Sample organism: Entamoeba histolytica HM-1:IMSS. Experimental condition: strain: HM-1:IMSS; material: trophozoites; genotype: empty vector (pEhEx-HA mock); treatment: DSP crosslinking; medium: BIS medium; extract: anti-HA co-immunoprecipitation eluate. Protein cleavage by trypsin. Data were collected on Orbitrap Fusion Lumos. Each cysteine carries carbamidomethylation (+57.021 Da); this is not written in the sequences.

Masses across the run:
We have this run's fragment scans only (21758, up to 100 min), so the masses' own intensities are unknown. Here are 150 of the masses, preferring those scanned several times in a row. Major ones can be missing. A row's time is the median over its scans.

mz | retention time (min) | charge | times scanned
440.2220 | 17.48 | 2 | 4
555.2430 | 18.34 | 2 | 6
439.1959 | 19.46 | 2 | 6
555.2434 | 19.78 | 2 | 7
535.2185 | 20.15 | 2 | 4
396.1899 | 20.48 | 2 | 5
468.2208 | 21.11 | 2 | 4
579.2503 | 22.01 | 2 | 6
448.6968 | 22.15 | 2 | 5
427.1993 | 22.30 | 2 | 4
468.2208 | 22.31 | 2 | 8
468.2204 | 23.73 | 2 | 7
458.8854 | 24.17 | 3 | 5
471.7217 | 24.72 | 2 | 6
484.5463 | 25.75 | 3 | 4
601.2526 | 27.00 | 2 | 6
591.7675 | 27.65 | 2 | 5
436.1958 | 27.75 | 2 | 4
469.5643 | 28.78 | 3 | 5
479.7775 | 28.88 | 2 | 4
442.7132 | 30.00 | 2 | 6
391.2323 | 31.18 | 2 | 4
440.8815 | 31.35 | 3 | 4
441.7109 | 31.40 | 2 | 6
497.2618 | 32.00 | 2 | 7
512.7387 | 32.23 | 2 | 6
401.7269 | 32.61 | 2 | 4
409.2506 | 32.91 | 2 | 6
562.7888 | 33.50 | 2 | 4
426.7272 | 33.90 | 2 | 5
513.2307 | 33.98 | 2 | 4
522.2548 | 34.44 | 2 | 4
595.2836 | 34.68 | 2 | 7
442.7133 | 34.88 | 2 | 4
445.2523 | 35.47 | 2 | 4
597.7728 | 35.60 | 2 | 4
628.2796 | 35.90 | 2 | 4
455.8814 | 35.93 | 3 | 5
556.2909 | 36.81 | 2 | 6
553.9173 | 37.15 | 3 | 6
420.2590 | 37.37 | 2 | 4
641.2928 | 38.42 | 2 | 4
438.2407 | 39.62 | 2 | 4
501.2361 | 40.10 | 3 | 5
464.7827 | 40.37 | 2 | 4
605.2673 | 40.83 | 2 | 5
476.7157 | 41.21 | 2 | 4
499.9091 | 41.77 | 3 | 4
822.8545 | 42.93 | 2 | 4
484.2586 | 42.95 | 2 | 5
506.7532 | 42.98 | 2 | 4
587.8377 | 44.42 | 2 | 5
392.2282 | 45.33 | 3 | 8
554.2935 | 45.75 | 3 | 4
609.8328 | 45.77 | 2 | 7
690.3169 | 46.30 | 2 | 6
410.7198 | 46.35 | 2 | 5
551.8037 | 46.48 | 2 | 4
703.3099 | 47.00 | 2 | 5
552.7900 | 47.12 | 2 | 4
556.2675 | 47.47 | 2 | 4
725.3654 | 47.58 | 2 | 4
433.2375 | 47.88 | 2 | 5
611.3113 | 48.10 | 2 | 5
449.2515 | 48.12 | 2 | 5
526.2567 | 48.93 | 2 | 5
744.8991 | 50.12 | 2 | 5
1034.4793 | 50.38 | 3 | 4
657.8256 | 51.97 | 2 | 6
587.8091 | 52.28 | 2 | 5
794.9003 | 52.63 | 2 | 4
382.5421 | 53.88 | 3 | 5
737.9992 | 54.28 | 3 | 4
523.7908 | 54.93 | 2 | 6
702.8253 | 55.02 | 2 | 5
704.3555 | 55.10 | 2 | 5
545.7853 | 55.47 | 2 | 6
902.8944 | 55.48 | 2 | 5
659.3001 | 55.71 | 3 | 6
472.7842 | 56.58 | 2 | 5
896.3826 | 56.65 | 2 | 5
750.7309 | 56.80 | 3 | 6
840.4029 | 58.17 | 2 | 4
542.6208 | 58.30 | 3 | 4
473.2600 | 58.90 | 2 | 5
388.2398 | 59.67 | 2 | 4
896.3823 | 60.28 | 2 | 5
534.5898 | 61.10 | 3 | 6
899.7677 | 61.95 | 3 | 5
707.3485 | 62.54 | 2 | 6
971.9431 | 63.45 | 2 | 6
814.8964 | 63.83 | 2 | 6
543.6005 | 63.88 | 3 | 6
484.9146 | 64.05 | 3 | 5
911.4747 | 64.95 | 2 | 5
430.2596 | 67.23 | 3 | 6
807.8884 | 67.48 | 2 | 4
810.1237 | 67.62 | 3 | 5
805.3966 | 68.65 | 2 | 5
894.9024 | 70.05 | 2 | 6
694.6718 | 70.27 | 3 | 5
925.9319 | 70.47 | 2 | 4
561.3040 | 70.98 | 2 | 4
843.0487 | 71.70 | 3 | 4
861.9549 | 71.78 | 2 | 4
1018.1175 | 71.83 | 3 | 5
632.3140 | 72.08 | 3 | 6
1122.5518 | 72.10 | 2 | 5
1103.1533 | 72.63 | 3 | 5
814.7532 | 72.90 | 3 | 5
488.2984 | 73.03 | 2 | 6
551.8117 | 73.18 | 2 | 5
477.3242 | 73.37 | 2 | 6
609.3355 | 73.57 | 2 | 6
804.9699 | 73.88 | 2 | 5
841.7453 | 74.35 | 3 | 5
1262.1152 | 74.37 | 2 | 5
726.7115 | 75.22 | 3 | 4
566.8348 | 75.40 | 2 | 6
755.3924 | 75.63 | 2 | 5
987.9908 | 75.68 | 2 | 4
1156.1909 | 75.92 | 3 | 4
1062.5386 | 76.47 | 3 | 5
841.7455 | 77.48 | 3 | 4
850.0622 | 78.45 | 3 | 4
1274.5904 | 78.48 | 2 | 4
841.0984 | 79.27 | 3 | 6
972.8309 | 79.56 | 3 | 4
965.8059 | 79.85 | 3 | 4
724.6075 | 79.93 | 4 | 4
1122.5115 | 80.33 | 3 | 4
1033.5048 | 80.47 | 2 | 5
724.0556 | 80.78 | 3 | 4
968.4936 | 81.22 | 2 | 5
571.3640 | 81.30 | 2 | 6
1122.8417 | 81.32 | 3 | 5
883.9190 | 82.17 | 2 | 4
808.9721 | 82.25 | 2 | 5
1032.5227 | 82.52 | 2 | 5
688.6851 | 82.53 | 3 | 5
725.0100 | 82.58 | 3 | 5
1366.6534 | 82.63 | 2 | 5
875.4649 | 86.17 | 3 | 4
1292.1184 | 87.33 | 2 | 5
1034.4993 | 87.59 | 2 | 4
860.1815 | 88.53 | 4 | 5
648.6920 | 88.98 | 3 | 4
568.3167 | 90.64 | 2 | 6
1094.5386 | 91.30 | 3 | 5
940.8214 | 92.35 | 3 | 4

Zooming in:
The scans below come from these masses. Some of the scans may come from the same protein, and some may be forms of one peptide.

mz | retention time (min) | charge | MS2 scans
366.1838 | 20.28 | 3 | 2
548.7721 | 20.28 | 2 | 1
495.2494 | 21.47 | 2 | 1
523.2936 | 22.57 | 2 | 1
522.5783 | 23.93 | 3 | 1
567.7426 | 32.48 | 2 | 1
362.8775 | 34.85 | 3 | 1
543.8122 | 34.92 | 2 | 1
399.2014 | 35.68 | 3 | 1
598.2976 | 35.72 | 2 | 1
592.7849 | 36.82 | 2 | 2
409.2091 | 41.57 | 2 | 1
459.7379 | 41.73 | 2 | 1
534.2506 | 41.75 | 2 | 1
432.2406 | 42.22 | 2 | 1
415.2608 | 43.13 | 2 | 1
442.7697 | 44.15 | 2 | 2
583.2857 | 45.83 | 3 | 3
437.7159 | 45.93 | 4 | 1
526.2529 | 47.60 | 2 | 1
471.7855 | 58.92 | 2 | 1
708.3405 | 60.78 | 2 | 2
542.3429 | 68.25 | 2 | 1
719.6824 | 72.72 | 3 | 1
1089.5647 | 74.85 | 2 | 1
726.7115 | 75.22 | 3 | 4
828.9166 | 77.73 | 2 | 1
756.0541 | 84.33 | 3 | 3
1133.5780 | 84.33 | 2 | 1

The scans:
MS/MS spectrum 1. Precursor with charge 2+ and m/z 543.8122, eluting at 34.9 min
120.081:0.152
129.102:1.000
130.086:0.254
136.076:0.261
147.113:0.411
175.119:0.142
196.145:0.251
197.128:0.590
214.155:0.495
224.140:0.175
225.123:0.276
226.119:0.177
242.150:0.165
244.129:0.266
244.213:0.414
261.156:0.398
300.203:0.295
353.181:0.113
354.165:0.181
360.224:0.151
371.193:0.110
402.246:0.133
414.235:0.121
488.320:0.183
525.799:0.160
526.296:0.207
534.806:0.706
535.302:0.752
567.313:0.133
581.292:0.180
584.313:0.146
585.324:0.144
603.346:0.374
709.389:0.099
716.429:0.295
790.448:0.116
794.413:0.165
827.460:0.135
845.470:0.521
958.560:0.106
Putative peptide: QLELDKVNK 0.99
Protein: Myosin heavy chain (EHI_110180, C4LU72)
Ions assigned:
* 147.113 = y1+
* 261.156 = y2+
* 360.224 = y3+
* 488.320 = y4+
* 603.346 = y5+
* 716.429 = y6+
* 845.470 = y7+
* 958.560 = y8+
* 242.150 = b2+
* 371.193 = b3+
* 129.102 = y1-H2O+
* 130.086 = y1-NH3+
* 244.129 = y2-NH3+
* 827.460 = y7-H2O+
* 414.235 = y7-H2O++
* 224.140 = b2-H2O+
* 225.123 = b2-NH3+
* 353.181 = b3-H2O+
* 354.165 = b3-NH3+
* 581.292 = b5-H2O+
* 709.389 = b6-H2O+
* 214.155 = a2+
* 534.806 = p-H2O++
* 535.302 = p-NH3++

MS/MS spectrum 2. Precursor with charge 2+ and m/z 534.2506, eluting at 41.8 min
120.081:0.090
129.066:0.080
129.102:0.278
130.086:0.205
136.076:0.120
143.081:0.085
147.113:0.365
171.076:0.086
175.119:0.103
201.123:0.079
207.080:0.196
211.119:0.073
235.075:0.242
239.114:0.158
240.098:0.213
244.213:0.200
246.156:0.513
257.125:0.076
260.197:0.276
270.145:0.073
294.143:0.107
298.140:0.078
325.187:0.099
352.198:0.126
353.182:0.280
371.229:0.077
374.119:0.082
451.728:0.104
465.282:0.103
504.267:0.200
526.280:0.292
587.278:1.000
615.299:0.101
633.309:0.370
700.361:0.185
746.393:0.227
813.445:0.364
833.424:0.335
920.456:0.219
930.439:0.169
Putative peptide: M[+15.9949]SSLEDEIK 0.99
Protein: Myosin heavy chain (EHI_110180, C4LU72)
Ions assigned:
* 147.113 = y1+
* 260.197 = y2+
* 504.267 = y4+
* 633.309 = y5+
* 746.393 = y6+
* 833.424 = y7+
* 920.456 = y8+
* 235.075 = b2+
* 129.102 = y1-H2O+
* 130.086 = y1-NH3+
* 371.229 = y3-H2O+
* 615.299 = y5-H2O+
* 451.728 = y8-H2O++
* 171.076 = b2-CH4SO+
* 207.080 = a2+
* 374.119 = internal EDE

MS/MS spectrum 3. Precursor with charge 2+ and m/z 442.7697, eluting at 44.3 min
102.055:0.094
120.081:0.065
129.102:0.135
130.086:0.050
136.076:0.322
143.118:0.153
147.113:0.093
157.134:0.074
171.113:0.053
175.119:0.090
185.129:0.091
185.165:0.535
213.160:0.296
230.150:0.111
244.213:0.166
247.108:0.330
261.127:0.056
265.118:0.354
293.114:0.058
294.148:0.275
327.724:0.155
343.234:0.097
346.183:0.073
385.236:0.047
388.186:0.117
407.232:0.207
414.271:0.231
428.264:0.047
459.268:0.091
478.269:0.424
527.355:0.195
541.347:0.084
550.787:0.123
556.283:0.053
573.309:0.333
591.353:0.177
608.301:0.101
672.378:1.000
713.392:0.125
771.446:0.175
Putative peptide: IVVNLNGR 0.99
Protein: 40S ribosomal protein S15a, putative (EHI_073600, C4LXM0)
Ions assigned:
* 175.119 = y1+
* 346.183 = y3+
* 459.268 = y4+
* 573.309 = y5+
* 672.378 = y6+
* 771.446 = y7+
* 213.160 = b2+
* 556.283 = y5-NH3+
* 185.165 = a2+

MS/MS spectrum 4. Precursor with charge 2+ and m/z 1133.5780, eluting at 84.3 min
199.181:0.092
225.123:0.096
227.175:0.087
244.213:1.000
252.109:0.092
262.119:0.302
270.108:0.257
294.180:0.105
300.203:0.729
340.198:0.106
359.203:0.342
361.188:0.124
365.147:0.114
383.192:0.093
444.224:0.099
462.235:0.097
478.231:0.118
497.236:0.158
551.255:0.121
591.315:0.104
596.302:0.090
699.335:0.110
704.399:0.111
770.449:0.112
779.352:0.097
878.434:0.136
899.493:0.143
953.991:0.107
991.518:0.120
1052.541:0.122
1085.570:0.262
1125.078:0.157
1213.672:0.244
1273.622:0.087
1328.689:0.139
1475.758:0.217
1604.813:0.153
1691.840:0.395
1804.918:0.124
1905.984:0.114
Putative peptide: FNVTLSEFDKWEANLLPSR 0.99
Protein: 40S ribosomal protein S15a, putative (EHI_073600, C4LXM0)
Ions assigned:
* 359.203 = y3+
* 770.449 = y7+
* 899.493 = y8+
* 1085.570 = y9+
* 1213.672 = y10+
* 1328.689 = y11+
* 1475.758 = y12+
* 1604.813 = y13+
* 1691.840 = y14+
* 1804.918 = y15+
* 1905.984 = y16+
* 262.119 = b2+
* 361.188 = b3+
* 462.235 = b4+
* 444.224 = b4-H2O+
* 1125.078 = p-NH3++
* 199.181 = internal LL-CO
* 227.175 = internal LL

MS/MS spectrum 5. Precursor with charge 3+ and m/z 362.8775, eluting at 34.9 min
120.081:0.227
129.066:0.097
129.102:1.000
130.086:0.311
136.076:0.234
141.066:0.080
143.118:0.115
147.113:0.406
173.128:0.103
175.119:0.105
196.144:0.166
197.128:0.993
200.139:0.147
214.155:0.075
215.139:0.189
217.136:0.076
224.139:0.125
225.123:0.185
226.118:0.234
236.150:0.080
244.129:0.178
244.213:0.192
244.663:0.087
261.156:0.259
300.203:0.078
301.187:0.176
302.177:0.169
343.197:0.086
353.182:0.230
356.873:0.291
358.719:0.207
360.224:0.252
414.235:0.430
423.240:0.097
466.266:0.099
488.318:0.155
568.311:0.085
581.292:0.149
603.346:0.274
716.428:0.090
Same neutral mass as scan 1, in a different charge state and at about the same time. The peaks in common include that scan's y1+, y2+, y3+, y4+, y5+ and y6+.
Putative peptide: QLELDKVNK 0.99
Protein: Myosin heavy chain (EHI_110180, C4LU72)
Ions assigned:
* 147.113 = y1+
* 261.156 = y2+
* 360.224 = y3+
* 488.318 = y4+
* 244.663 = y4++
* 603.346 = y5+
* 302.177 = y5++
* 716.428 = y6+
* 358.719 = y6++
* 423.240 = y7++
* 129.102 = y1-H2O+
* 130.086 = y1-NH3+
* 244.129 = y2-NH3+
* 236.150 = y4-NH3++
* 414.235 = y7-H2O++
* 224.139 = b2-H2O+
* 225.123 = b2-NH3+
* 353.182 = b3-H2O+
* 466.266 = b4-H2O+
* 581.292 = b5-H2O+
* 214.155 = a2+
* 343.197 = a3+
* 356.873 = p-H2O+++

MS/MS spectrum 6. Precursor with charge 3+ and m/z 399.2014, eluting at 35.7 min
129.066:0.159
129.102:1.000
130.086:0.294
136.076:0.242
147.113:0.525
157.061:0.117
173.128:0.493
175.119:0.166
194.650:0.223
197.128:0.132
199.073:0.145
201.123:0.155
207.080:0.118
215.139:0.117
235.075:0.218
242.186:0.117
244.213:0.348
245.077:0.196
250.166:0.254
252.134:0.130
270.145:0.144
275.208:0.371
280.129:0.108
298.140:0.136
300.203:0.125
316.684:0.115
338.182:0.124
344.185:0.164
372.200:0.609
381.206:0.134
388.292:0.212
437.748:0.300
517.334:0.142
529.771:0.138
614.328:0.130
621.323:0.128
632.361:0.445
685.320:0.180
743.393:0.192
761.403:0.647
Against scan 2, the neutral mass is about 128.10 Da heavier. The peaks in common include scan 2's b2+ and y1+. Moved by the same mass: that scan's y2+ to 388.292 (y3+ here), y4+ to 632.361 (y5+ here), y5+ to 761.403 (y6+ here).
Putative peptide: M[+15.9949]SSLEDEIKK 0.99
Protein: Myosin heavy chain (EHI_110180, C4LU72)
Ions assigned:
* 147.113 = y1+
* 275.208 = y2+
* 388.292 = y3+
* 194.650 = y3++
* 517.334 = y4+
* 632.361 = y5+
* 316.684 = y5++
* 761.403 = y6+
* 381.206 = y6++
* 437.748 = y7++
* 235.075 = b2+
* 129.102 = y1-H2O+
* 130.086 = y1-NH3+
* 250.166 = y4-H2O++
* 743.393 = y6-H2O+
* 372.200 = y6-H2O++
* 207.080 = a2+
* 173.128 = internal SL-CO
* 201.123 = internal SL
* 242.186 = internal IK
* 245.077 = internal ED

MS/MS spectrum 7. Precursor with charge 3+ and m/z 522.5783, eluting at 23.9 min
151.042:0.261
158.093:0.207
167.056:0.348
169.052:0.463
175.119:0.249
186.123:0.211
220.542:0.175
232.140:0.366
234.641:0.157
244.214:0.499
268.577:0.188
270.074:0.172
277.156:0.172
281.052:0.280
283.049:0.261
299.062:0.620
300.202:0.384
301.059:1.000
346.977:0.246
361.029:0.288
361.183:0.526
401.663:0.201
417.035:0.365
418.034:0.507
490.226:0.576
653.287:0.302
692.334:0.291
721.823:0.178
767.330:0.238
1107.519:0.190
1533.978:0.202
Putative peptide: IGKEENQNYEEGR 0.99
Protein: Uncharacterized protein (EHI_035960, B1N436)
Ions assigned:
* 175.119 = y1+
* 232.140 = y2+
* 361.183 = y3+
* 490.226 = y4+
* 653.287 = y5+
* 767.330 = y6+
* 158.093 = y1-NH3+

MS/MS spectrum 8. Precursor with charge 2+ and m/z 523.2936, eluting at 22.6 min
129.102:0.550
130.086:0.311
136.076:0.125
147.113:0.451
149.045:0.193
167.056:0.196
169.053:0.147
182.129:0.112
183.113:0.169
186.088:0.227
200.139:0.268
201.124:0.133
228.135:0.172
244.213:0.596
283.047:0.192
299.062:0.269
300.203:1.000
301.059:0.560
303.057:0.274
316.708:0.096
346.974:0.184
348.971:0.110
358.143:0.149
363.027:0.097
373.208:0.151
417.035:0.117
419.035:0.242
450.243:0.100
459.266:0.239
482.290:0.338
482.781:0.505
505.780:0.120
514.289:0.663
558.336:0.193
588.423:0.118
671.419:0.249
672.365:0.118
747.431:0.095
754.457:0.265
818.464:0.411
Putative peptide: QVM[+15.9949]IRPASK 0.99
Protein: 40S ribosomal protein S15a, putative (EHI_073600, C4LXM0)
Ions assigned:
* 147.113 = y1+
* 558.336 = y5+
* 671.419 = y6+
* 818.464 = y7+
* 459.266 = y8++
* 228.135 = b2+
* 450.243 = b8++
* 129.102 = y1-H2O+
* 130.086 = y1-NH3+
* 754.457 = y7-CH4SO+
* 358.143 = b3-NH3+
* 200.139 = a2+
* 514.289 = p-H2O++

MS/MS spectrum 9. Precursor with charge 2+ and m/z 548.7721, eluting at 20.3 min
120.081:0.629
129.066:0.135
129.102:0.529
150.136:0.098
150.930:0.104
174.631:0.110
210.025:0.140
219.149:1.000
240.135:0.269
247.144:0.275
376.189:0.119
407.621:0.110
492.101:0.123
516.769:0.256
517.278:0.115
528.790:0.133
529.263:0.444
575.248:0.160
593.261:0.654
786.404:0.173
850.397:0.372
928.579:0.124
Putative peptide: FVEKPSM[+15.9949]DK 0.65
Protein: Mannose-1-phosphate guanylyltransferase, putative (EHI_052810, C4M3S0), if the peptide is right
Ions assigned:
* 593.261 = y5+
* 850.397 = y7+
* 247.144 = b2+
* 376.189 = b3+
* 129.102 = y1-H2O+
* 529.263 = y5-CH4SO+
* 575.248 = y5-H2O+
* 786.404 = y7-CH4SO+
* 219.149 = a2+
* 516.769 = p-CH4SO++
* 120.081 = F immonium

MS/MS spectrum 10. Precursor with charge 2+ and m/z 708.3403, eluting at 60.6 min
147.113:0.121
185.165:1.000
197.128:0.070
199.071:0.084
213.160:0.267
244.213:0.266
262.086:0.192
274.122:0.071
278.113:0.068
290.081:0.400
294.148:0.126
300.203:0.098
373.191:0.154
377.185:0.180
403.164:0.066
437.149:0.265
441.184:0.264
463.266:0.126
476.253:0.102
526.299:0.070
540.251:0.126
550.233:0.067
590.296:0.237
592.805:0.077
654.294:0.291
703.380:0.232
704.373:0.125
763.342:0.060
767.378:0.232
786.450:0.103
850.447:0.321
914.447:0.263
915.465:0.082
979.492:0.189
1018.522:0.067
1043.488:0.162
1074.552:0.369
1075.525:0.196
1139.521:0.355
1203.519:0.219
Putative peptide: VICEFLNVM[+15.9949]M[+15.9949]K 0.99
Protein: 40S ribosomal protein S15a, putative (EHI_073600, C4LXM0)
Ions assigned:
* 147.113 = y1+
* 294.148 = y2+
* 441.184 = y3+
* 540.251 = y4+
* 654.294 = y5+
* 767.378 = y6+
* 914.447 = y7+
* 1043.488 = y8+
* 1203.519 = y9+
* 213.160 = b2+
* 373.191 = b3+
* 377.185 = y3-CH4SO+
* 476.253 = y4-CH4SO+
* 590.296 = y5-CH4SO+
* 703.380 = y6-CH4SO+
* 850.447 = y7-CH4SO+
* 979.492 = y8-CH4SO+
* 1139.521 = y9-CH4SO+
* 185.165 = a2+
* 262.086 = internal CE-CO
* 274.122 = internal IC
* 290.081 = internal CE
* 403.164 = internal ICE
* 437.149 = internal CEF
* 550.233 = internal ICEF

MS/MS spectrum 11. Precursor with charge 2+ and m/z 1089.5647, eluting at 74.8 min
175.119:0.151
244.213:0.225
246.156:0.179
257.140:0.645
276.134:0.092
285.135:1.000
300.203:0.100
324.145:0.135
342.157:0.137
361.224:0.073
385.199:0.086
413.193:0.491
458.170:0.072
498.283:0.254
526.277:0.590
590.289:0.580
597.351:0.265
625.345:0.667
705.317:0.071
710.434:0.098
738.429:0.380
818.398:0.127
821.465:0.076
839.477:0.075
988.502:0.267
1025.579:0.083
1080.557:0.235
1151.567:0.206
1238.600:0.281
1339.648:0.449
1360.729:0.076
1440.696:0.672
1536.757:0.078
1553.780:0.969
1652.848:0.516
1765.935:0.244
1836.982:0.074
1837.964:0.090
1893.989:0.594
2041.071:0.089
Putative peptide: HFGALVLTTSYGILDNTEAR 0.99
Protein: 40S ribosomal protein S15a, putative (EHI_073600, C4LXM0)
Ions assigned:
* 175.119 = y1+
* 246.156 = y2+
* 590.289 = y5+
* 705.317 = y6+
* 818.398 = y7+
* 988.502 = y9+
* 1151.567 = y10+
* 1238.600 = y11+
* 1339.648 = y12+
* 1440.696 = y13+
* 1553.780 = y14+
* 1652.848 = y15+
* 1765.935 = y16+
* 1836.982 = y17+
* 1893.989 = y18+
* 2041.071 = y19+
* 285.135 = b2+
* 342.157 = b3+
* 413.193 = b4+
* 526.277 = b5+
* 625.345 = b6+
* 738.429 = b7+
* 839.477 = b8+
* 1360.729 = b13+
* 1536.757 = y14-NH3+
* 324.145 = b3-H2O+
* 821.465 = b8-H2O+
* 257.140 = a2+
* 385.199 = a4+
* 498.283 = a5+
* 597.351 = a6+
* 710.434 = a7+
* 1080.557 = p-H2O++
* 276.134 = internal FGA

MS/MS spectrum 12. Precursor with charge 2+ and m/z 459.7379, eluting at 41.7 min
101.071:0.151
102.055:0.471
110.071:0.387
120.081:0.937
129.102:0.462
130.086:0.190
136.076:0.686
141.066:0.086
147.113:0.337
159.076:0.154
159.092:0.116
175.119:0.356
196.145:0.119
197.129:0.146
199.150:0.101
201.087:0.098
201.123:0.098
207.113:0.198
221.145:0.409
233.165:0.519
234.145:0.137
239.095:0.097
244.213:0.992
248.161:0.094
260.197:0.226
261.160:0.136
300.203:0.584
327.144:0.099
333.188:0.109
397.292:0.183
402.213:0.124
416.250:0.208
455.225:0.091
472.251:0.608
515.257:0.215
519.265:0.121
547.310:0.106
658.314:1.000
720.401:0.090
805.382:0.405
Putative peptide: LFGEPAER 0.80
Protein: EhCdc50 protein (EhCdc50, C4M6E4), if the peptide is right
Ions assigned:
* 175.119 = y1+
* 472.251 = y4+
* 658.314 = y6+
* 805.382 = y7+
* 261.160 = b2+
* 455.225 = y4-NH3+
* 233.165 = a2+
* 102.055 = E immonium
* 120.081 = F immonium

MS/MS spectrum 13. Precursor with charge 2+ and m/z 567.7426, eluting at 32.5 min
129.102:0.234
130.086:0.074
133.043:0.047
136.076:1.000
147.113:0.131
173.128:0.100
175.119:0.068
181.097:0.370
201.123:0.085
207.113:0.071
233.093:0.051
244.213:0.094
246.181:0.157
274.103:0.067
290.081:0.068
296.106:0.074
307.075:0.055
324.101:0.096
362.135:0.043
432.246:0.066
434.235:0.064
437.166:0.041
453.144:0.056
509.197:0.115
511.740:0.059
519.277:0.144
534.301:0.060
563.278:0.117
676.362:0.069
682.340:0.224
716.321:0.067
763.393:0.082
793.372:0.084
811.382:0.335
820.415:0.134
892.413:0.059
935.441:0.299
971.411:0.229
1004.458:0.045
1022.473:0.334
Putative peptide: YCEYSGEVK 0.99
Protein: Rab family GTPase (EHI_042250, A0A8U0WPF2)
Ions assigned:
* 147.113 = y1+
* 246.181 = y2+
* 432.246 = y4+
* 519.277 = y5+
* 682.340 = y6+
* 811.382 = y7+
* 971.411 = y8+
* 324.101 = b2+
* 453.144 = b3+
* 129.102 = y1-H2O+
* 130.086 = y1-NH3+
* 793.372 = y7-H2O+
* 296.106 = a2+
* 274.103 = internal SGE
* 290.081 = internal CE
* 437.166 = internal EYSG
* 133.043 = C(cam) immonium
* 136.076 = Y immonium

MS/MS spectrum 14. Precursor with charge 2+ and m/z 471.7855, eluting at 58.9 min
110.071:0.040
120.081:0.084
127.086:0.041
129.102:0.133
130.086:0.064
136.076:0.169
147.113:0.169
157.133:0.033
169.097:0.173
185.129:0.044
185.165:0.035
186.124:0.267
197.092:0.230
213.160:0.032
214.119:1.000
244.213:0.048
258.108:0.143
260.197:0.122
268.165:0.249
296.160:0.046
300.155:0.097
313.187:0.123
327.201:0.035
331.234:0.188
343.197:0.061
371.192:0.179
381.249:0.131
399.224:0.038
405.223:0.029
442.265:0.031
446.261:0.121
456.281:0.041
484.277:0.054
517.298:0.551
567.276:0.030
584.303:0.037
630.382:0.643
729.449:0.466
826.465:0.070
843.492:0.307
Putative peptide: VNVLADALK 0.99
Protein: 40S ribosomal protein S15a, putative (EHI_073600, C4LXM0)
Ions assigned:
* 147.113 = y1+
* 260.197 = y2+
* 331.234 = y3+
* 446.261 = y4+
* 517.298 = y5+
* 630.382 = y6+
* 729.449 = y7+
* 843.492 = y8+
* 214.119 = b2+
* 313.187 = b3+
* 129.102 = y1-H2O+
* 130.086 = y1-NH3+
* 826.465 = y8-NH3+
* 197.092 = b2-NH3+
* 296.160 = b3-NH3+
* 186.124 = a2+
* 157.133 = internal LA-CO
* 185.129 = internal LA
* 185.165 = internal VL-CO
* 213.160 = internal VL
* 258.108 = internal ADA
* 300.155 = internal LAD
* 327.201 = internal NVL
* 371.192 = internal LADA
* 399.224 = internal VLAD

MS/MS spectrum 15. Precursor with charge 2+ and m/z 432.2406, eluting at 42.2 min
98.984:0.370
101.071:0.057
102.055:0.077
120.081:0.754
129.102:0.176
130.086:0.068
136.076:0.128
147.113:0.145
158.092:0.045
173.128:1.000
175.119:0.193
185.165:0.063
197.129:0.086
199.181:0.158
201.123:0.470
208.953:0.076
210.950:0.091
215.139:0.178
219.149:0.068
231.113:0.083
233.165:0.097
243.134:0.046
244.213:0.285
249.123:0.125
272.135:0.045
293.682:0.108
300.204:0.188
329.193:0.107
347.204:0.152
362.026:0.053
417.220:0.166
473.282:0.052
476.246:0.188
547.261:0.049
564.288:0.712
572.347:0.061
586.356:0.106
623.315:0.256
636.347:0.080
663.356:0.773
Putative peptide: SLVFQNR 0.95
Protein: Rab family GTPase (EHI_042250, A0A8U0WPF2)
Ions assigned:
* 175.119 = y1+
* 417.220 = y3+
* 564.288 = y4+
* 663.356 = y5+
* 201.123 = b2+
* 158.092 = y1-NH3+
* 272.135 = y2-NH3+
* 547.261 = y4-NH3+
* 173.128 = a2+
* 101.071 = Q immonium
* 120.081 = F immonium

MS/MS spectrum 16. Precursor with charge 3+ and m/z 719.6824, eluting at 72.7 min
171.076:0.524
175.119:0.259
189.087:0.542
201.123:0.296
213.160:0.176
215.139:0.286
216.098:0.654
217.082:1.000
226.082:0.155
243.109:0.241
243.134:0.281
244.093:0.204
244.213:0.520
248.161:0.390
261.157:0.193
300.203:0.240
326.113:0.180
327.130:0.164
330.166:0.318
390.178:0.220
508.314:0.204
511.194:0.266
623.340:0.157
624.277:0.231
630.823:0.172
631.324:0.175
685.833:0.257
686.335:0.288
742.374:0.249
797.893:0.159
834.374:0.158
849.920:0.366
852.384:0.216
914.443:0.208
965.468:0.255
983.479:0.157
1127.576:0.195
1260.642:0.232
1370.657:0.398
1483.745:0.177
Putative peptide: TDLESQINENDFKDFLTK 0.99
Protein: Rab family GTPase (EHI_042250, A0A8U0WPF2)
Ions assigned:
* 248.161 = y2+
* 508.314 = y4+
* 623.340 = y5+
* 1127.576 = y9+
* 1370.657 = y11+
* 685.833 = y11++
* 1483.745 = y12+
* 742.374 = y12++
* 849.920 = y14++
* 914.443 = y15++
* 217.082 = b2+
* 330.166 = b3+
* 797.893 = y13-NH3++
* 189.087 = a2+
* 215.139 = internal LT
* 216.098 = internal SQ
* 226.082 = internal NE-H2O
* 243.134 = internal LE
* 244.093 = internal NE
* 686.335 = y11++ 13C

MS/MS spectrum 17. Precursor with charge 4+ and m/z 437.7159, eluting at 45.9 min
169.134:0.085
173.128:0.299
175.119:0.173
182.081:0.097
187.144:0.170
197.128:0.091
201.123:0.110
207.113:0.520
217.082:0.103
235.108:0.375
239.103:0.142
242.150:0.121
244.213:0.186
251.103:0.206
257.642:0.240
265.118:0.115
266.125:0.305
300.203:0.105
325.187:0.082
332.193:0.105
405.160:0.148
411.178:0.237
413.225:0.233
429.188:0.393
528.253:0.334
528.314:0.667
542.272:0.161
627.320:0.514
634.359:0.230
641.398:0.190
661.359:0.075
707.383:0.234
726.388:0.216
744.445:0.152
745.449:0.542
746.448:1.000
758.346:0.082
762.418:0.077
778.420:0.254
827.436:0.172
Putative peptide: HQYITDYTVVDTHR 0.99
Protein: 40S ribosomal protein S15a, putative (EHI_073600, C4LXM0)
Ions assigned:
* 175.119 = y1+
* 413.225 = y3+
* 528.253 = y4+
* 627.320 = y5+
* 726.388 = y6+
* 827.436 = y7+
* 266.125 = b2+
* 429.188 = b3+
* 542.272 = b4+
* 758.346 = b6+
* 411.178 = b3-H2O+

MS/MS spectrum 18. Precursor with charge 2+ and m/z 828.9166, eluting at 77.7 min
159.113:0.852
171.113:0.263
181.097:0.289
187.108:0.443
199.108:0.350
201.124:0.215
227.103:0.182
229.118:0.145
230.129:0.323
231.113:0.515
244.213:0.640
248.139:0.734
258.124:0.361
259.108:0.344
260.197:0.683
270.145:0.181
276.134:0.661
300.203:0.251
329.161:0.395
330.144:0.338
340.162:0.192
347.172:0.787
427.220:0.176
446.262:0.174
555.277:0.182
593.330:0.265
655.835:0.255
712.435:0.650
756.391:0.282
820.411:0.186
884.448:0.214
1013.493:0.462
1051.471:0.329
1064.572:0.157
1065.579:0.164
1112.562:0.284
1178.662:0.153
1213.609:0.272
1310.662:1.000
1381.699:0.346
Putative peptide: QFAPTVEQYFADIK 0.99
Protein: Mannose-1-phosphate guanylyltransferase, putative (EHI_052810, C4M3S0)
Ions assigned:
* 260.197 = y2+
* 446.262 = y4+
* 593.330 = y5+
* 756.391 = y6+
* 884.448 = y7+
* 1013.493 = y8+
* 1112.562 = y9+
* 1213.609 = y10+
* 1310.662 = y11+
* 655.835 = y11++
* 1381.699 = y12+
* 276.134 = b2+
* 347.172 = b3+
* 258.124 = b2-H2O+
* 259.108 = b2-NH3+
* 329.161 = b3-H2O+
* 330.144 = b3-NH3+
* 248.139 = a2+
* 820.411 = p-NH3++
* 171.113 = internal PT-CO
* 181.097 = internal PT-H2O
* 199.108 = internal PT
* 201.124 = internal TV
* 229.118 = internal VE
* 270.145 = internal APT
* 427.220 = internal PTVE
* 555.277 = internal PTVEQ

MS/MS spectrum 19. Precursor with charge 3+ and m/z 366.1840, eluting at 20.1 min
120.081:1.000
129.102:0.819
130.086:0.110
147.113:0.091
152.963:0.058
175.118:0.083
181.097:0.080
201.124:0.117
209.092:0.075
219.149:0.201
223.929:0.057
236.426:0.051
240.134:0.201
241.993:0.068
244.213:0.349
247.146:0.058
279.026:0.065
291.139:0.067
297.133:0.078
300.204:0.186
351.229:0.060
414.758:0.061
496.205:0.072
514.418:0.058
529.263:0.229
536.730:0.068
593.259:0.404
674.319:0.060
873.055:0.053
Putative peptide: FVEKPSM[+15.9949]DK 0.70
Protein: Mannose-1-phosphate guanylyltransferase, putative (EHI_052810, C4M3S0), if the peptide is right
Ions assigned:
* 147.113 = y1+
* 496.205 = y4+
* 593.259 = y5+
* 297.133 = y5++
* 247.146 = b2+
* 129.102 = y1-H2O+
* 130.086 = y1-NH3+
* 529.263 = y5-CH4SO+
* 219.149 = a2+
* 120.081 = F immonium

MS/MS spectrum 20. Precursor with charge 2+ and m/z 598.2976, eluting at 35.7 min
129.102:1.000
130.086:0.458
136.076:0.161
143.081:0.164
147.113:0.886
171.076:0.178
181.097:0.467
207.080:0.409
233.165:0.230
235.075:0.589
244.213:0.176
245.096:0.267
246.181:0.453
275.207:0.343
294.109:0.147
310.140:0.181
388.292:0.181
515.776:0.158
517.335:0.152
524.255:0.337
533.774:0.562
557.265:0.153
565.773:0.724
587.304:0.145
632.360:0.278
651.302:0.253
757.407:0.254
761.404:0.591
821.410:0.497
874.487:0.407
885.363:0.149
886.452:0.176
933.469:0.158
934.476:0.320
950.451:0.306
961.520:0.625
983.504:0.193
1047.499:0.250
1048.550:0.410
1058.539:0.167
Same neutral mass as scan 6, at another charge and at about the same time. Recurring here: that scan's b2+, y1+, y2+, y3+, y4+, y5+ and y6+.
Putative peptide: M[+15.9949]SSLEDEIKK 0.99
Protein: Myosin heavy chain (EHI_110180, C4LU72)
Ions assigned:
* 147.113 = y1+
* 275.207 = y2+
* 388.292 = y3+
* 517.335 = y4+
* 632.360 = y5+
* 761.404 = y6+
* 874.487 = y7+
* 961.520 = y8+
* 1048.550 = y9+
* 235.075 = b2+
* 129.102 = y1-H2O+
* 130.086 = y1-NH3+
* 515.776 = y9-H2O++
* 171.076 = b2-CH4SO+
* 207.080 = a2+
* 294.109 = a3+
Further peaks fit a co-eluting peptide: M[+15.9949]PEGLM[+15.9949]EEVK, charge 2, m/z 597.77; its peaks: b2+ 245.096, y2+ 246.181, y5+ 651.302, y7+ 821.410, y8+ 950.451, y9+ 1047.499

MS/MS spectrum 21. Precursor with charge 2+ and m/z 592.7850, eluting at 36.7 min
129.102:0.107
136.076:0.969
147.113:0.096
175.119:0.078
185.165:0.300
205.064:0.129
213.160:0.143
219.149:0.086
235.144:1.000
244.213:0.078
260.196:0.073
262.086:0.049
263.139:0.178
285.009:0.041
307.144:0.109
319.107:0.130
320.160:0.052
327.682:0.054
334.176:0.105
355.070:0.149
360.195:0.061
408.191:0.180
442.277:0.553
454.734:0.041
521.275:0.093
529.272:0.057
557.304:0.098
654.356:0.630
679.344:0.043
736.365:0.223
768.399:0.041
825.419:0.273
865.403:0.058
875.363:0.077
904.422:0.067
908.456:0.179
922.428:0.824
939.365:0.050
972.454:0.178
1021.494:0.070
Putative peptide: YVGEGSALTCK 0.99
Protein: EhCdc50 protein (EhCdc50, C4M6E4)
Ions assigned:
* 147.113 = y1+
* 307.144 = y2+
* 408.191 = y3+
* 521.275 = y4+
* 679.344 = y6+
* 736.365 = y7+
* 865.403 = y8+
* 922.428 = y9+
* 1021.494 = y10+
* 263.139 = b2+
* 320.160 = b3+
* 129.102 = y1-H2O+
* 904.422 = y9-H2O+
* 235.144 = a2+
* 262.086 = internal TC
* 136.076 = Y immonium

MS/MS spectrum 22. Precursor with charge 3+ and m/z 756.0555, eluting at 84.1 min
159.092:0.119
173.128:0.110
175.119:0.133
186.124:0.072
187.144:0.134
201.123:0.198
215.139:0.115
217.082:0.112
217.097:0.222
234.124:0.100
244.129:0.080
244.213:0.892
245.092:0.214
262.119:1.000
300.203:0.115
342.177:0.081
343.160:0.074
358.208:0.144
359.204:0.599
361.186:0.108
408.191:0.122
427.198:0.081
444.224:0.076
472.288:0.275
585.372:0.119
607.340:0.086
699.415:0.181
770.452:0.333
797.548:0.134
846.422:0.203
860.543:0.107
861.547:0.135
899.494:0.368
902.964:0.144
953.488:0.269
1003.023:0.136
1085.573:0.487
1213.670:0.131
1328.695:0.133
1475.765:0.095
The same neutral mass as scan 4, at another charge and at about the same time. Shared peaks include that scan's b3+, y3+, y7+, y8+, y9+, y10+, y11+ and y12+.
Putative peptide: FNVTLSEFDKWEANLLPSR 0.99
Protein: 40S ribosomal protein S15a, putative (EHI_073600, C4LXM0)
Ions assigned:
* 175.119 = y1+
* 359.204 = y3+
* 472.288 = y4+
* 585.372 = y5+
* 699.415 = y6+
* 770.452 = y7+
* 899.494 = y8+
* 1085.573 = y9+
* 1213.670 = y10+
* 607.340 = y10++
* 1328.695 = y11+
* 1475.765 = y12+
* 846.422 = y14++
* 902.964 = y15++
* 953.488 = y16++
* 262.119 = b2+
* 361.186 = b3+
* 342.177 = y3-NH3+
* 245.092 = b2-NH3+
* 444.224 = b4-H2O+
* 234.124 = a2+
* 173.128 = internal VT-CO
* 187.144 = internal TL-CO
* 201.123 = internal VT
* 215.139 = internal TL
* 217.082 = internal SE
* 244.129 = internal DK
* 159.092 = W immonium

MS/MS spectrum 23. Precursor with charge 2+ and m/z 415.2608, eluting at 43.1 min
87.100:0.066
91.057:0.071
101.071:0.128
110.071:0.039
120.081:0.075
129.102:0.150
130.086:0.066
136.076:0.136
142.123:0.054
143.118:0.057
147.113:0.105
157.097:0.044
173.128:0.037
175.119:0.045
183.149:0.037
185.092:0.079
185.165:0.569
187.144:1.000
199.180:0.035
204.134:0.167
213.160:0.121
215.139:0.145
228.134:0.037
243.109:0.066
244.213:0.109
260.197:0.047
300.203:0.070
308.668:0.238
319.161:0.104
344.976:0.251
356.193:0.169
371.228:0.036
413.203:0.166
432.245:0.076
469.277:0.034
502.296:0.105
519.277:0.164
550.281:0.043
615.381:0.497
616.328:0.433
Putative peptide: TIINQLK 0.60; else ITLNQIK 0.05
Protein: Mannose-1-phosphate guanylyltransferase, putative (EHI_052810, C4M3S0), if the peptide is right
Ions assigned (first sequence):
* 147.113 = y1+
* 260.197 = y2+
* 502.296 = y4+
* 615.381 = y5+
* 215.139 = b2+
* 129.102 = y1-H2O+
* 130.086 = y1-NH3+
* 371.228 = y3-NH3+
* 187.144 = a2+
* 356.193 = internal INQ
* 469.277 = internal IINQ
* 101.071 = Q immonium

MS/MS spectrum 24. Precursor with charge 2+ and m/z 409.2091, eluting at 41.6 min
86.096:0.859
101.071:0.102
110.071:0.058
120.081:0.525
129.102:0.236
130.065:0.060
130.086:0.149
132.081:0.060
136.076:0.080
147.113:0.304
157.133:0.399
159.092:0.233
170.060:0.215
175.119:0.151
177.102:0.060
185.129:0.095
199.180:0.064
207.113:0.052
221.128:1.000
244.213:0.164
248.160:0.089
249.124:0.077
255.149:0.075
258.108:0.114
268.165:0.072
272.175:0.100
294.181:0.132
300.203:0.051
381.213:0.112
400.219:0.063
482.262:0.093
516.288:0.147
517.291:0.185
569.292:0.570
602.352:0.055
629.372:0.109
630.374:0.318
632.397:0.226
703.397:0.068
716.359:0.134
Putative peptide: TFSTSFK 0.99
Protein: EhCdc50 protein (EhCdc50, C4M6E4)
Ions assigned:
* 147.113 = y1+
* 294.181 = y2+
* 381.213 = y3+
* 482.262 = y4+
* 569.292 = y5+
* 716.359 = y6+
* 249.124 = b2+
* 129.102 = y1-H2O+
* 130.086 = y1-NH3+
* 221.128 = a2+
* 120.081 = F immonium

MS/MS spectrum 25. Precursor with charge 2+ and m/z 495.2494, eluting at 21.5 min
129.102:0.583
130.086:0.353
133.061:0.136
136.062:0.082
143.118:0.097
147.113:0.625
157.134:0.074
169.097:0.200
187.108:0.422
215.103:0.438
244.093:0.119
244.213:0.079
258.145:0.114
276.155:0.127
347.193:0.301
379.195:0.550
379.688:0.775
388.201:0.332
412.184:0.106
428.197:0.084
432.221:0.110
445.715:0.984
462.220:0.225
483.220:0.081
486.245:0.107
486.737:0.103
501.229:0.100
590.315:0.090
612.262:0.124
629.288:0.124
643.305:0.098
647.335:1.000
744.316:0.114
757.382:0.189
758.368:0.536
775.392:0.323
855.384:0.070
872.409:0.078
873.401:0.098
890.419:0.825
Putative peptide: KEENNEVK 0.75
Protein: Uncharacterized protein (EHI_194870, C4M402), if the peptide is right
Ions assigned:
* 147.113 = y1+
* 258.145 = b2+
* 501.229 = b4+
* 744.316 = b6+
* 129.102 = y1-H2O+
* 130.086 = y1-NH3+
* 483.220 = b4-H2O+
* 486.245 = p-H2O++
* 486.737 = p-NH3++

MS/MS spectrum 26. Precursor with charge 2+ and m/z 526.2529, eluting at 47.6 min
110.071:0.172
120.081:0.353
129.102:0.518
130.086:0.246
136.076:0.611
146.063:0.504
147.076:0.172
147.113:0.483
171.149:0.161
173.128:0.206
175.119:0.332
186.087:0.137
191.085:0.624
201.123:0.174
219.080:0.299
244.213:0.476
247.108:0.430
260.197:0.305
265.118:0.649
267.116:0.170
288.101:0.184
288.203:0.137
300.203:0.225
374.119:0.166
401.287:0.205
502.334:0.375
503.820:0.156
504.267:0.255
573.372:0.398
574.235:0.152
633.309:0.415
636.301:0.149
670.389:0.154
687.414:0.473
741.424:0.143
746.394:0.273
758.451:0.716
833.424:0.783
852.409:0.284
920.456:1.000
Compared with scan 2, this peptide measures about 16.00 Da lighter. Recurring here: scan 2's y1+, y2+, y4+, y5+, y6+, y7+ and y8+. Moved by the same mass: that scan's b2+ to 219.080.
Putative peptide: MSSLEDEIK 0.99
Protein: Myosin heavy chain (EHI_110180, C4LU72)
Ions assigned:
* 147.113 = y1+
* 260.197 = y2+
* 504.267 = y4+
* 633.309 = y5+
* 746.394 = y6+
* 833.424 = y7+
* 920.456 = y8+
* 219.080 = b2+
* 129.102 = y1-H2O+
* 130.086 = y1-NH3+
* 288.101 = b3-H2O+
* 191.085 = a2+
* 374.119 = internal EDE
Further peaks fit a co-eluting peptide: EYANATLLR, charge 2, m/z 525.78; its peaks: y1+ 175.119, y2+ 288.203, y3+ 401.287, y4+ 502.334, y5+ 573.372, y6+ 687.414, y7+ 758.451

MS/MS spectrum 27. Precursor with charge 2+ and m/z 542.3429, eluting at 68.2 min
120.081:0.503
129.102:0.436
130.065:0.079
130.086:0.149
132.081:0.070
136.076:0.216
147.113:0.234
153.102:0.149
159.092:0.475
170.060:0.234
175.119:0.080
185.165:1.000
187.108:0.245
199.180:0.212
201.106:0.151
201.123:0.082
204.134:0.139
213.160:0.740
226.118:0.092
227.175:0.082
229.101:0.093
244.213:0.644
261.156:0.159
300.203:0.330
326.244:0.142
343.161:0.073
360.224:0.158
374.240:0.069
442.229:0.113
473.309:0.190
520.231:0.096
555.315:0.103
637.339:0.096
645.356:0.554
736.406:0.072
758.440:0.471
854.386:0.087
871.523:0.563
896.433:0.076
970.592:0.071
Putative peptide: IVIIGDLGVGK 0.99
Protein: Rab family GTPase (EHI_042250, A0A8U0WPF2)
Ions assigned:
* 147.113 = y1+
* 204.134 = y2+
* 360.224 = y4+
* 473.309 = y5+
* 645.356 = y7+
* 758.440 = y8+
* 871.523 = y9+
* 970.592 = y10+
* 213.160 = b2+
* 326.244 = b3+
* 129.102 = y1-H2O+
* 130.086 = y1-NH3+
* 187.108 = y2-NH3+
* 185.165 = a2+
* 199.180 = internal II-CO
* 227.175 = internal II
* 343.161 = internal GDLG

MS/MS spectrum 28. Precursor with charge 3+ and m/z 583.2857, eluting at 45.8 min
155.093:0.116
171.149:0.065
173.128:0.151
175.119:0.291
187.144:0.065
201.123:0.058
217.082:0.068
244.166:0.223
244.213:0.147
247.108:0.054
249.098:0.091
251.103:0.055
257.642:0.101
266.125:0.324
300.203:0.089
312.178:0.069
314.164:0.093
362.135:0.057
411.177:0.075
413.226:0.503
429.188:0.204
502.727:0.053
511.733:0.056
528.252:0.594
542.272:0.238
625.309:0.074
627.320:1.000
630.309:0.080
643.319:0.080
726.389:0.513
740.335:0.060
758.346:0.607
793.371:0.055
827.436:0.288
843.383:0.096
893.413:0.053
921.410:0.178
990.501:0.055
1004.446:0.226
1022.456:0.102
The same neutral mass as scan 17, at another charge and at about the same time. The peaks in common include that scan's b4+, b6+, y1+, y3+, y4+, y5+, y6+ and y7+.
Putative peptide: HQYITDYTVVDTHR 0.99
Protein: 40S ribosomal protein S15a, putative (EHI_073600, C4LXM0)
Ions assigned:
* 175.119 = y1+
* 312.178 = y2+
* 413.226 = y3+
* 528.252 = y4+
* 627.320 = y5+
* 314.164 = y5++
* 726.389 = y6+
* 827.436 = y7+
* 990.501 = y8+
* 266.125 = b2+
* 429.188 = b3+
* 542.272 = b4+
* 643.319 = b5+
* 758.346 = b6+
* 921.410 = b7+
* 1022.456 = b8+
* 511.733 = b8++
* 249.098 = b2-NH3+
* 411.177 = b3-H2O+
* 625.309 = b5-H2O+
* 740.335 = b6-H2O+
* 1004.446 = b8-H2O+
* 502.727 = b8-H2O++
* 893.413 = a7+
* 173.128 = internal TV-CO
* 201.123 = internal TV
* 217.082 = internal TD

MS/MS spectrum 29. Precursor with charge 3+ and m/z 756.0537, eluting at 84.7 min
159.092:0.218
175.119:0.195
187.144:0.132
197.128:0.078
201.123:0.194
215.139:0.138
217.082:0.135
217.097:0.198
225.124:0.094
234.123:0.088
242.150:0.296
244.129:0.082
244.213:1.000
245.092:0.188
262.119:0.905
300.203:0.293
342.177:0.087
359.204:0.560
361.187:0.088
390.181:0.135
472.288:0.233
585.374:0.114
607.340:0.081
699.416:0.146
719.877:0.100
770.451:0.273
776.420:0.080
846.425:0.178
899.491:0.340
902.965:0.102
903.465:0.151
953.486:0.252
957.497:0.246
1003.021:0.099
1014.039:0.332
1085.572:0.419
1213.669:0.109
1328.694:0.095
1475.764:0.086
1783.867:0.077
The same neutral mass as scan 4, in a different charge state and at about the same time. Shared peaks include that scan's b3+, y3+, y7+, y8+, y9+, y10+, y11+ and y12+.
Putative peptide: FNVTLSEFDKWEANLLPSR 0.99
Protein: 40S ribosomal protein S15a, putative (EHI_073600, C4LXM0)
Ions assigned:
* 175.119 = y1+
* 359.204 = y3+
* 472.288 = y4+
* 585.374 = y5+
* 699.416 = y6+
* 770.451 = y7+
* 899.491 = y8+
* 1085.572 = y9+
* 1213.669 = y10+
* 607.340 = y10++
* 1328.694 = y11+
* 1475.764 = y12+
* 846.425 = y14++
* 902.965 = y15++
* 953.486 = y16++
* 262.119 = b2+
* 361.187 = b3+
* 342.177 = y3-NH3+
* 245.092 = b2-NH3+
* 234.123 = a2+
* 187.144 = internal TL-CO
* 197.128 = internal TL-H2O
* 201.123 = internal VT
* 215.139 = internal TL
* 217.082 = internal SE
* 244.129 = internal DK
* 159.092 = W immonium
* 903.465 = y15++ 13C

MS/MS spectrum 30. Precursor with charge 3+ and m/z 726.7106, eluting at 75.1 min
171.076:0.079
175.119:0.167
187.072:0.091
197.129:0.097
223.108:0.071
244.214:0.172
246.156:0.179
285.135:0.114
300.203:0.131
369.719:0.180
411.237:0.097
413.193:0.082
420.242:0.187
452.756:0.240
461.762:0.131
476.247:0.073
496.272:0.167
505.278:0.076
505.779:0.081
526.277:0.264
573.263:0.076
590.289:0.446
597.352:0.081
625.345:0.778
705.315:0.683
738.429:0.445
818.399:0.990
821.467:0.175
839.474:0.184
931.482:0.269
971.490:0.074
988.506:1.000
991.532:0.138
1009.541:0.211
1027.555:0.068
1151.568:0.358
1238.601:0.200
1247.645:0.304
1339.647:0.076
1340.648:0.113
Same neutral mass as scan 11, at another charge and at about the same time. Shared peaks include that scan's y2+, y5+, y6+, y7+, y9+, y10+, y11+ and y12+.
Putative peptide: HFGALVLTTSYGILDNTEAR 0.99
Protein: 40S ribosomal protein S15a, putative (EHI_073600, C4LXM0)
Ions assigned:
* 175.119 = y1+
* 246.156 = y2+
* 476.247 = y4+
* 590.289 = y5+
* 705.315 = y6+
* 818.399 = y7+
* 931.482 = y8+
* 988.506 = y9+
* 1151.568 = y10+
* 1238.601 = y11+
* 1339.647 = y12+
* 285.135 = b2+
* 413.193 = b4+
* 526.277 = b5+
* 625.345 = b6+
* 738.429 = b7+
* 369.719 = b7++
* 839.474 = b8+
* 420.242 = b8++
* 1027.555 = b10+
* 1247.645 = b12+
* 573.263 = y5-NH3+
* 821.467 = b8-H2O+
* 411.237 = b8-H2O++
* 461.762 = b9-H2O++
* 1009.541 = b10-H2O+
* 505.278 = b10-H2O++
* 597.352 = a6+
* 505.779 = b10-H2O++ 13C
* 1340.648 = y12+ 13C

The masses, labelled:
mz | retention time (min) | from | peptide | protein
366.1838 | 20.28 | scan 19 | FVEKPSM[+15.9949]DK (uncertain) | Mannose-1-phosphate guanylyltransferase, putative (C4M3S0), if the peptide is right
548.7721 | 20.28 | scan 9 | FVEKPSM[+15.9949]DK (uncertain) | Mannose-1-phosphate guanylyltransferase, putative (C4M3S0), if the peptide is right
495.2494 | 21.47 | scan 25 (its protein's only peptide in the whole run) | KEENNEVK (uncertain) | Uncharacterized protein (C4M402), if the peptide is right (rests on one peptide)
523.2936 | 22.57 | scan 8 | QVM[+15.9949]IRPASK | 40S ribosomal protein S15a, putative (C4LXM0)
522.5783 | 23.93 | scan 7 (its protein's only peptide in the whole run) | IGKEENQNYEEGR | Uncharacterized protein (B1N436) (rests on one peptide)
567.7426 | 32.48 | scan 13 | YCEYSGEVK | Rab family GTPase (A0A8U0WPF2)
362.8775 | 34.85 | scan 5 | QLELDKVNK | Myosin heavy chain (C4LU72)
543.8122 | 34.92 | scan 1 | QLELDKVNK | Myosin heavy chain (C4LU72)
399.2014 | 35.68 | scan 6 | M[+15.9949]SSLEDEIKK | Myosin heavy chain (C4LU72)
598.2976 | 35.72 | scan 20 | M[+15.9949]SSLEDEIKK | Myosin heavy chain (C4LU72)
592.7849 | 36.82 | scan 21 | YVGEGSALTCK | EhCdc50
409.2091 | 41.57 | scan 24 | TFSTSFK | EhCdc50
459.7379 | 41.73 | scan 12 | LFGEPAER (uncertain) | EhCdc50, if the peptide is right
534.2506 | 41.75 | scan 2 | M[+15.9949]SSLEDEIK | Myosin heavy chain (C4LU72)
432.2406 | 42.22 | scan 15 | SLVFQNR | Rab family GTPase (A0A8U0WPF2)
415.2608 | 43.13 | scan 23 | TIINQLK (uncertain) | Mannose-1-phosphate guanylyltransferase, putative (C4M3S0), if the peptide is right
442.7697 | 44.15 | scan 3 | IVVNLNGR | 40S ribosomal protein S15a, putative (C4LXM0)
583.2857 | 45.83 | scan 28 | HQYITDYTVVDTHR | 40S ribosomal protein S15a, putative (C4LXM0)
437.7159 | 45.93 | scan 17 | HQYITDYTVVDTHR | 40S ribosomal protein S15a, putative (C4LXM0)
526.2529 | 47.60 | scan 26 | MSSLEDEIK | Myosin heavy chain (C4LU72)
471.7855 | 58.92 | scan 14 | VNVLADALK | 40S ribosomal protein S15a, putative (C4LXM0)
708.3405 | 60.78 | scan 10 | VICEFLNVM[+15.9949]M[+15.9949]K | 40S ribosomal protein S15a, putative (C4LXM0)
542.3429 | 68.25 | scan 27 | IVIIGDLGVGK | Rab family GTPase (A0A8U0WPF2)
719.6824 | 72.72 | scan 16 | TDLESQINENDFKDFLTK | Rab family GTPase (A0A8U0WPF2)
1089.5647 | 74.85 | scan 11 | HFGALVLTTSYGILDNTEAR | 40S ribosomal protein S15a, putative (C4LXM0)
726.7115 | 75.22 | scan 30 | HFGALVLTTSYGILDNTEAR | 40S ribosomal protein S15a, putative (C4LXM0)
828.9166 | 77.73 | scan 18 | QFAPTVEQYFADIK | Mannose-1-phosphate guanylyltransferase, putative (C4M3S0)
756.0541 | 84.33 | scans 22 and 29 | FNVTLSEFDKWEANLLPSR | 40S ribosomal protein S15a, putative (C4LXM0)
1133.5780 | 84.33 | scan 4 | FNVTLSEFDKWEANLLPSR | 40S ribosomal protein S15a, putative (C4LXM0)

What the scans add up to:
- Scans 1, 2, 5, 6, 20 and 26: 3 peptides of Myosin heavy chain (EHI_110180, C4LU72). These scans cover residues 2102-2111 and 2120-2128 of its 2151 residues.
- Scans 3, 4, 8, 10, 11, 14, 17, 22, 28, 29 and 30: 7 peptides of 40S ribosomal protein S15a, putative (EHI_073600, C4LXM0). These scans cover residues 4-12, 24-57, 61-68 and 79-117 of its 130 residues.
- Scans 13, 15, 16 and 27: 4 peptides of Rab family GTPase (EHI_042250, A0A8U0WPF2). These scans cover residues 19-29, 36-44, 50-56 and 126-143 of its 200 residues.
- Scans 21 and 24: 2 peptides of EhCdc50 protein (EhCdc50, C4M6E4). These scans cover residues 12-18 and 66-76 of its 316 residues. Scan 12 may belong here too.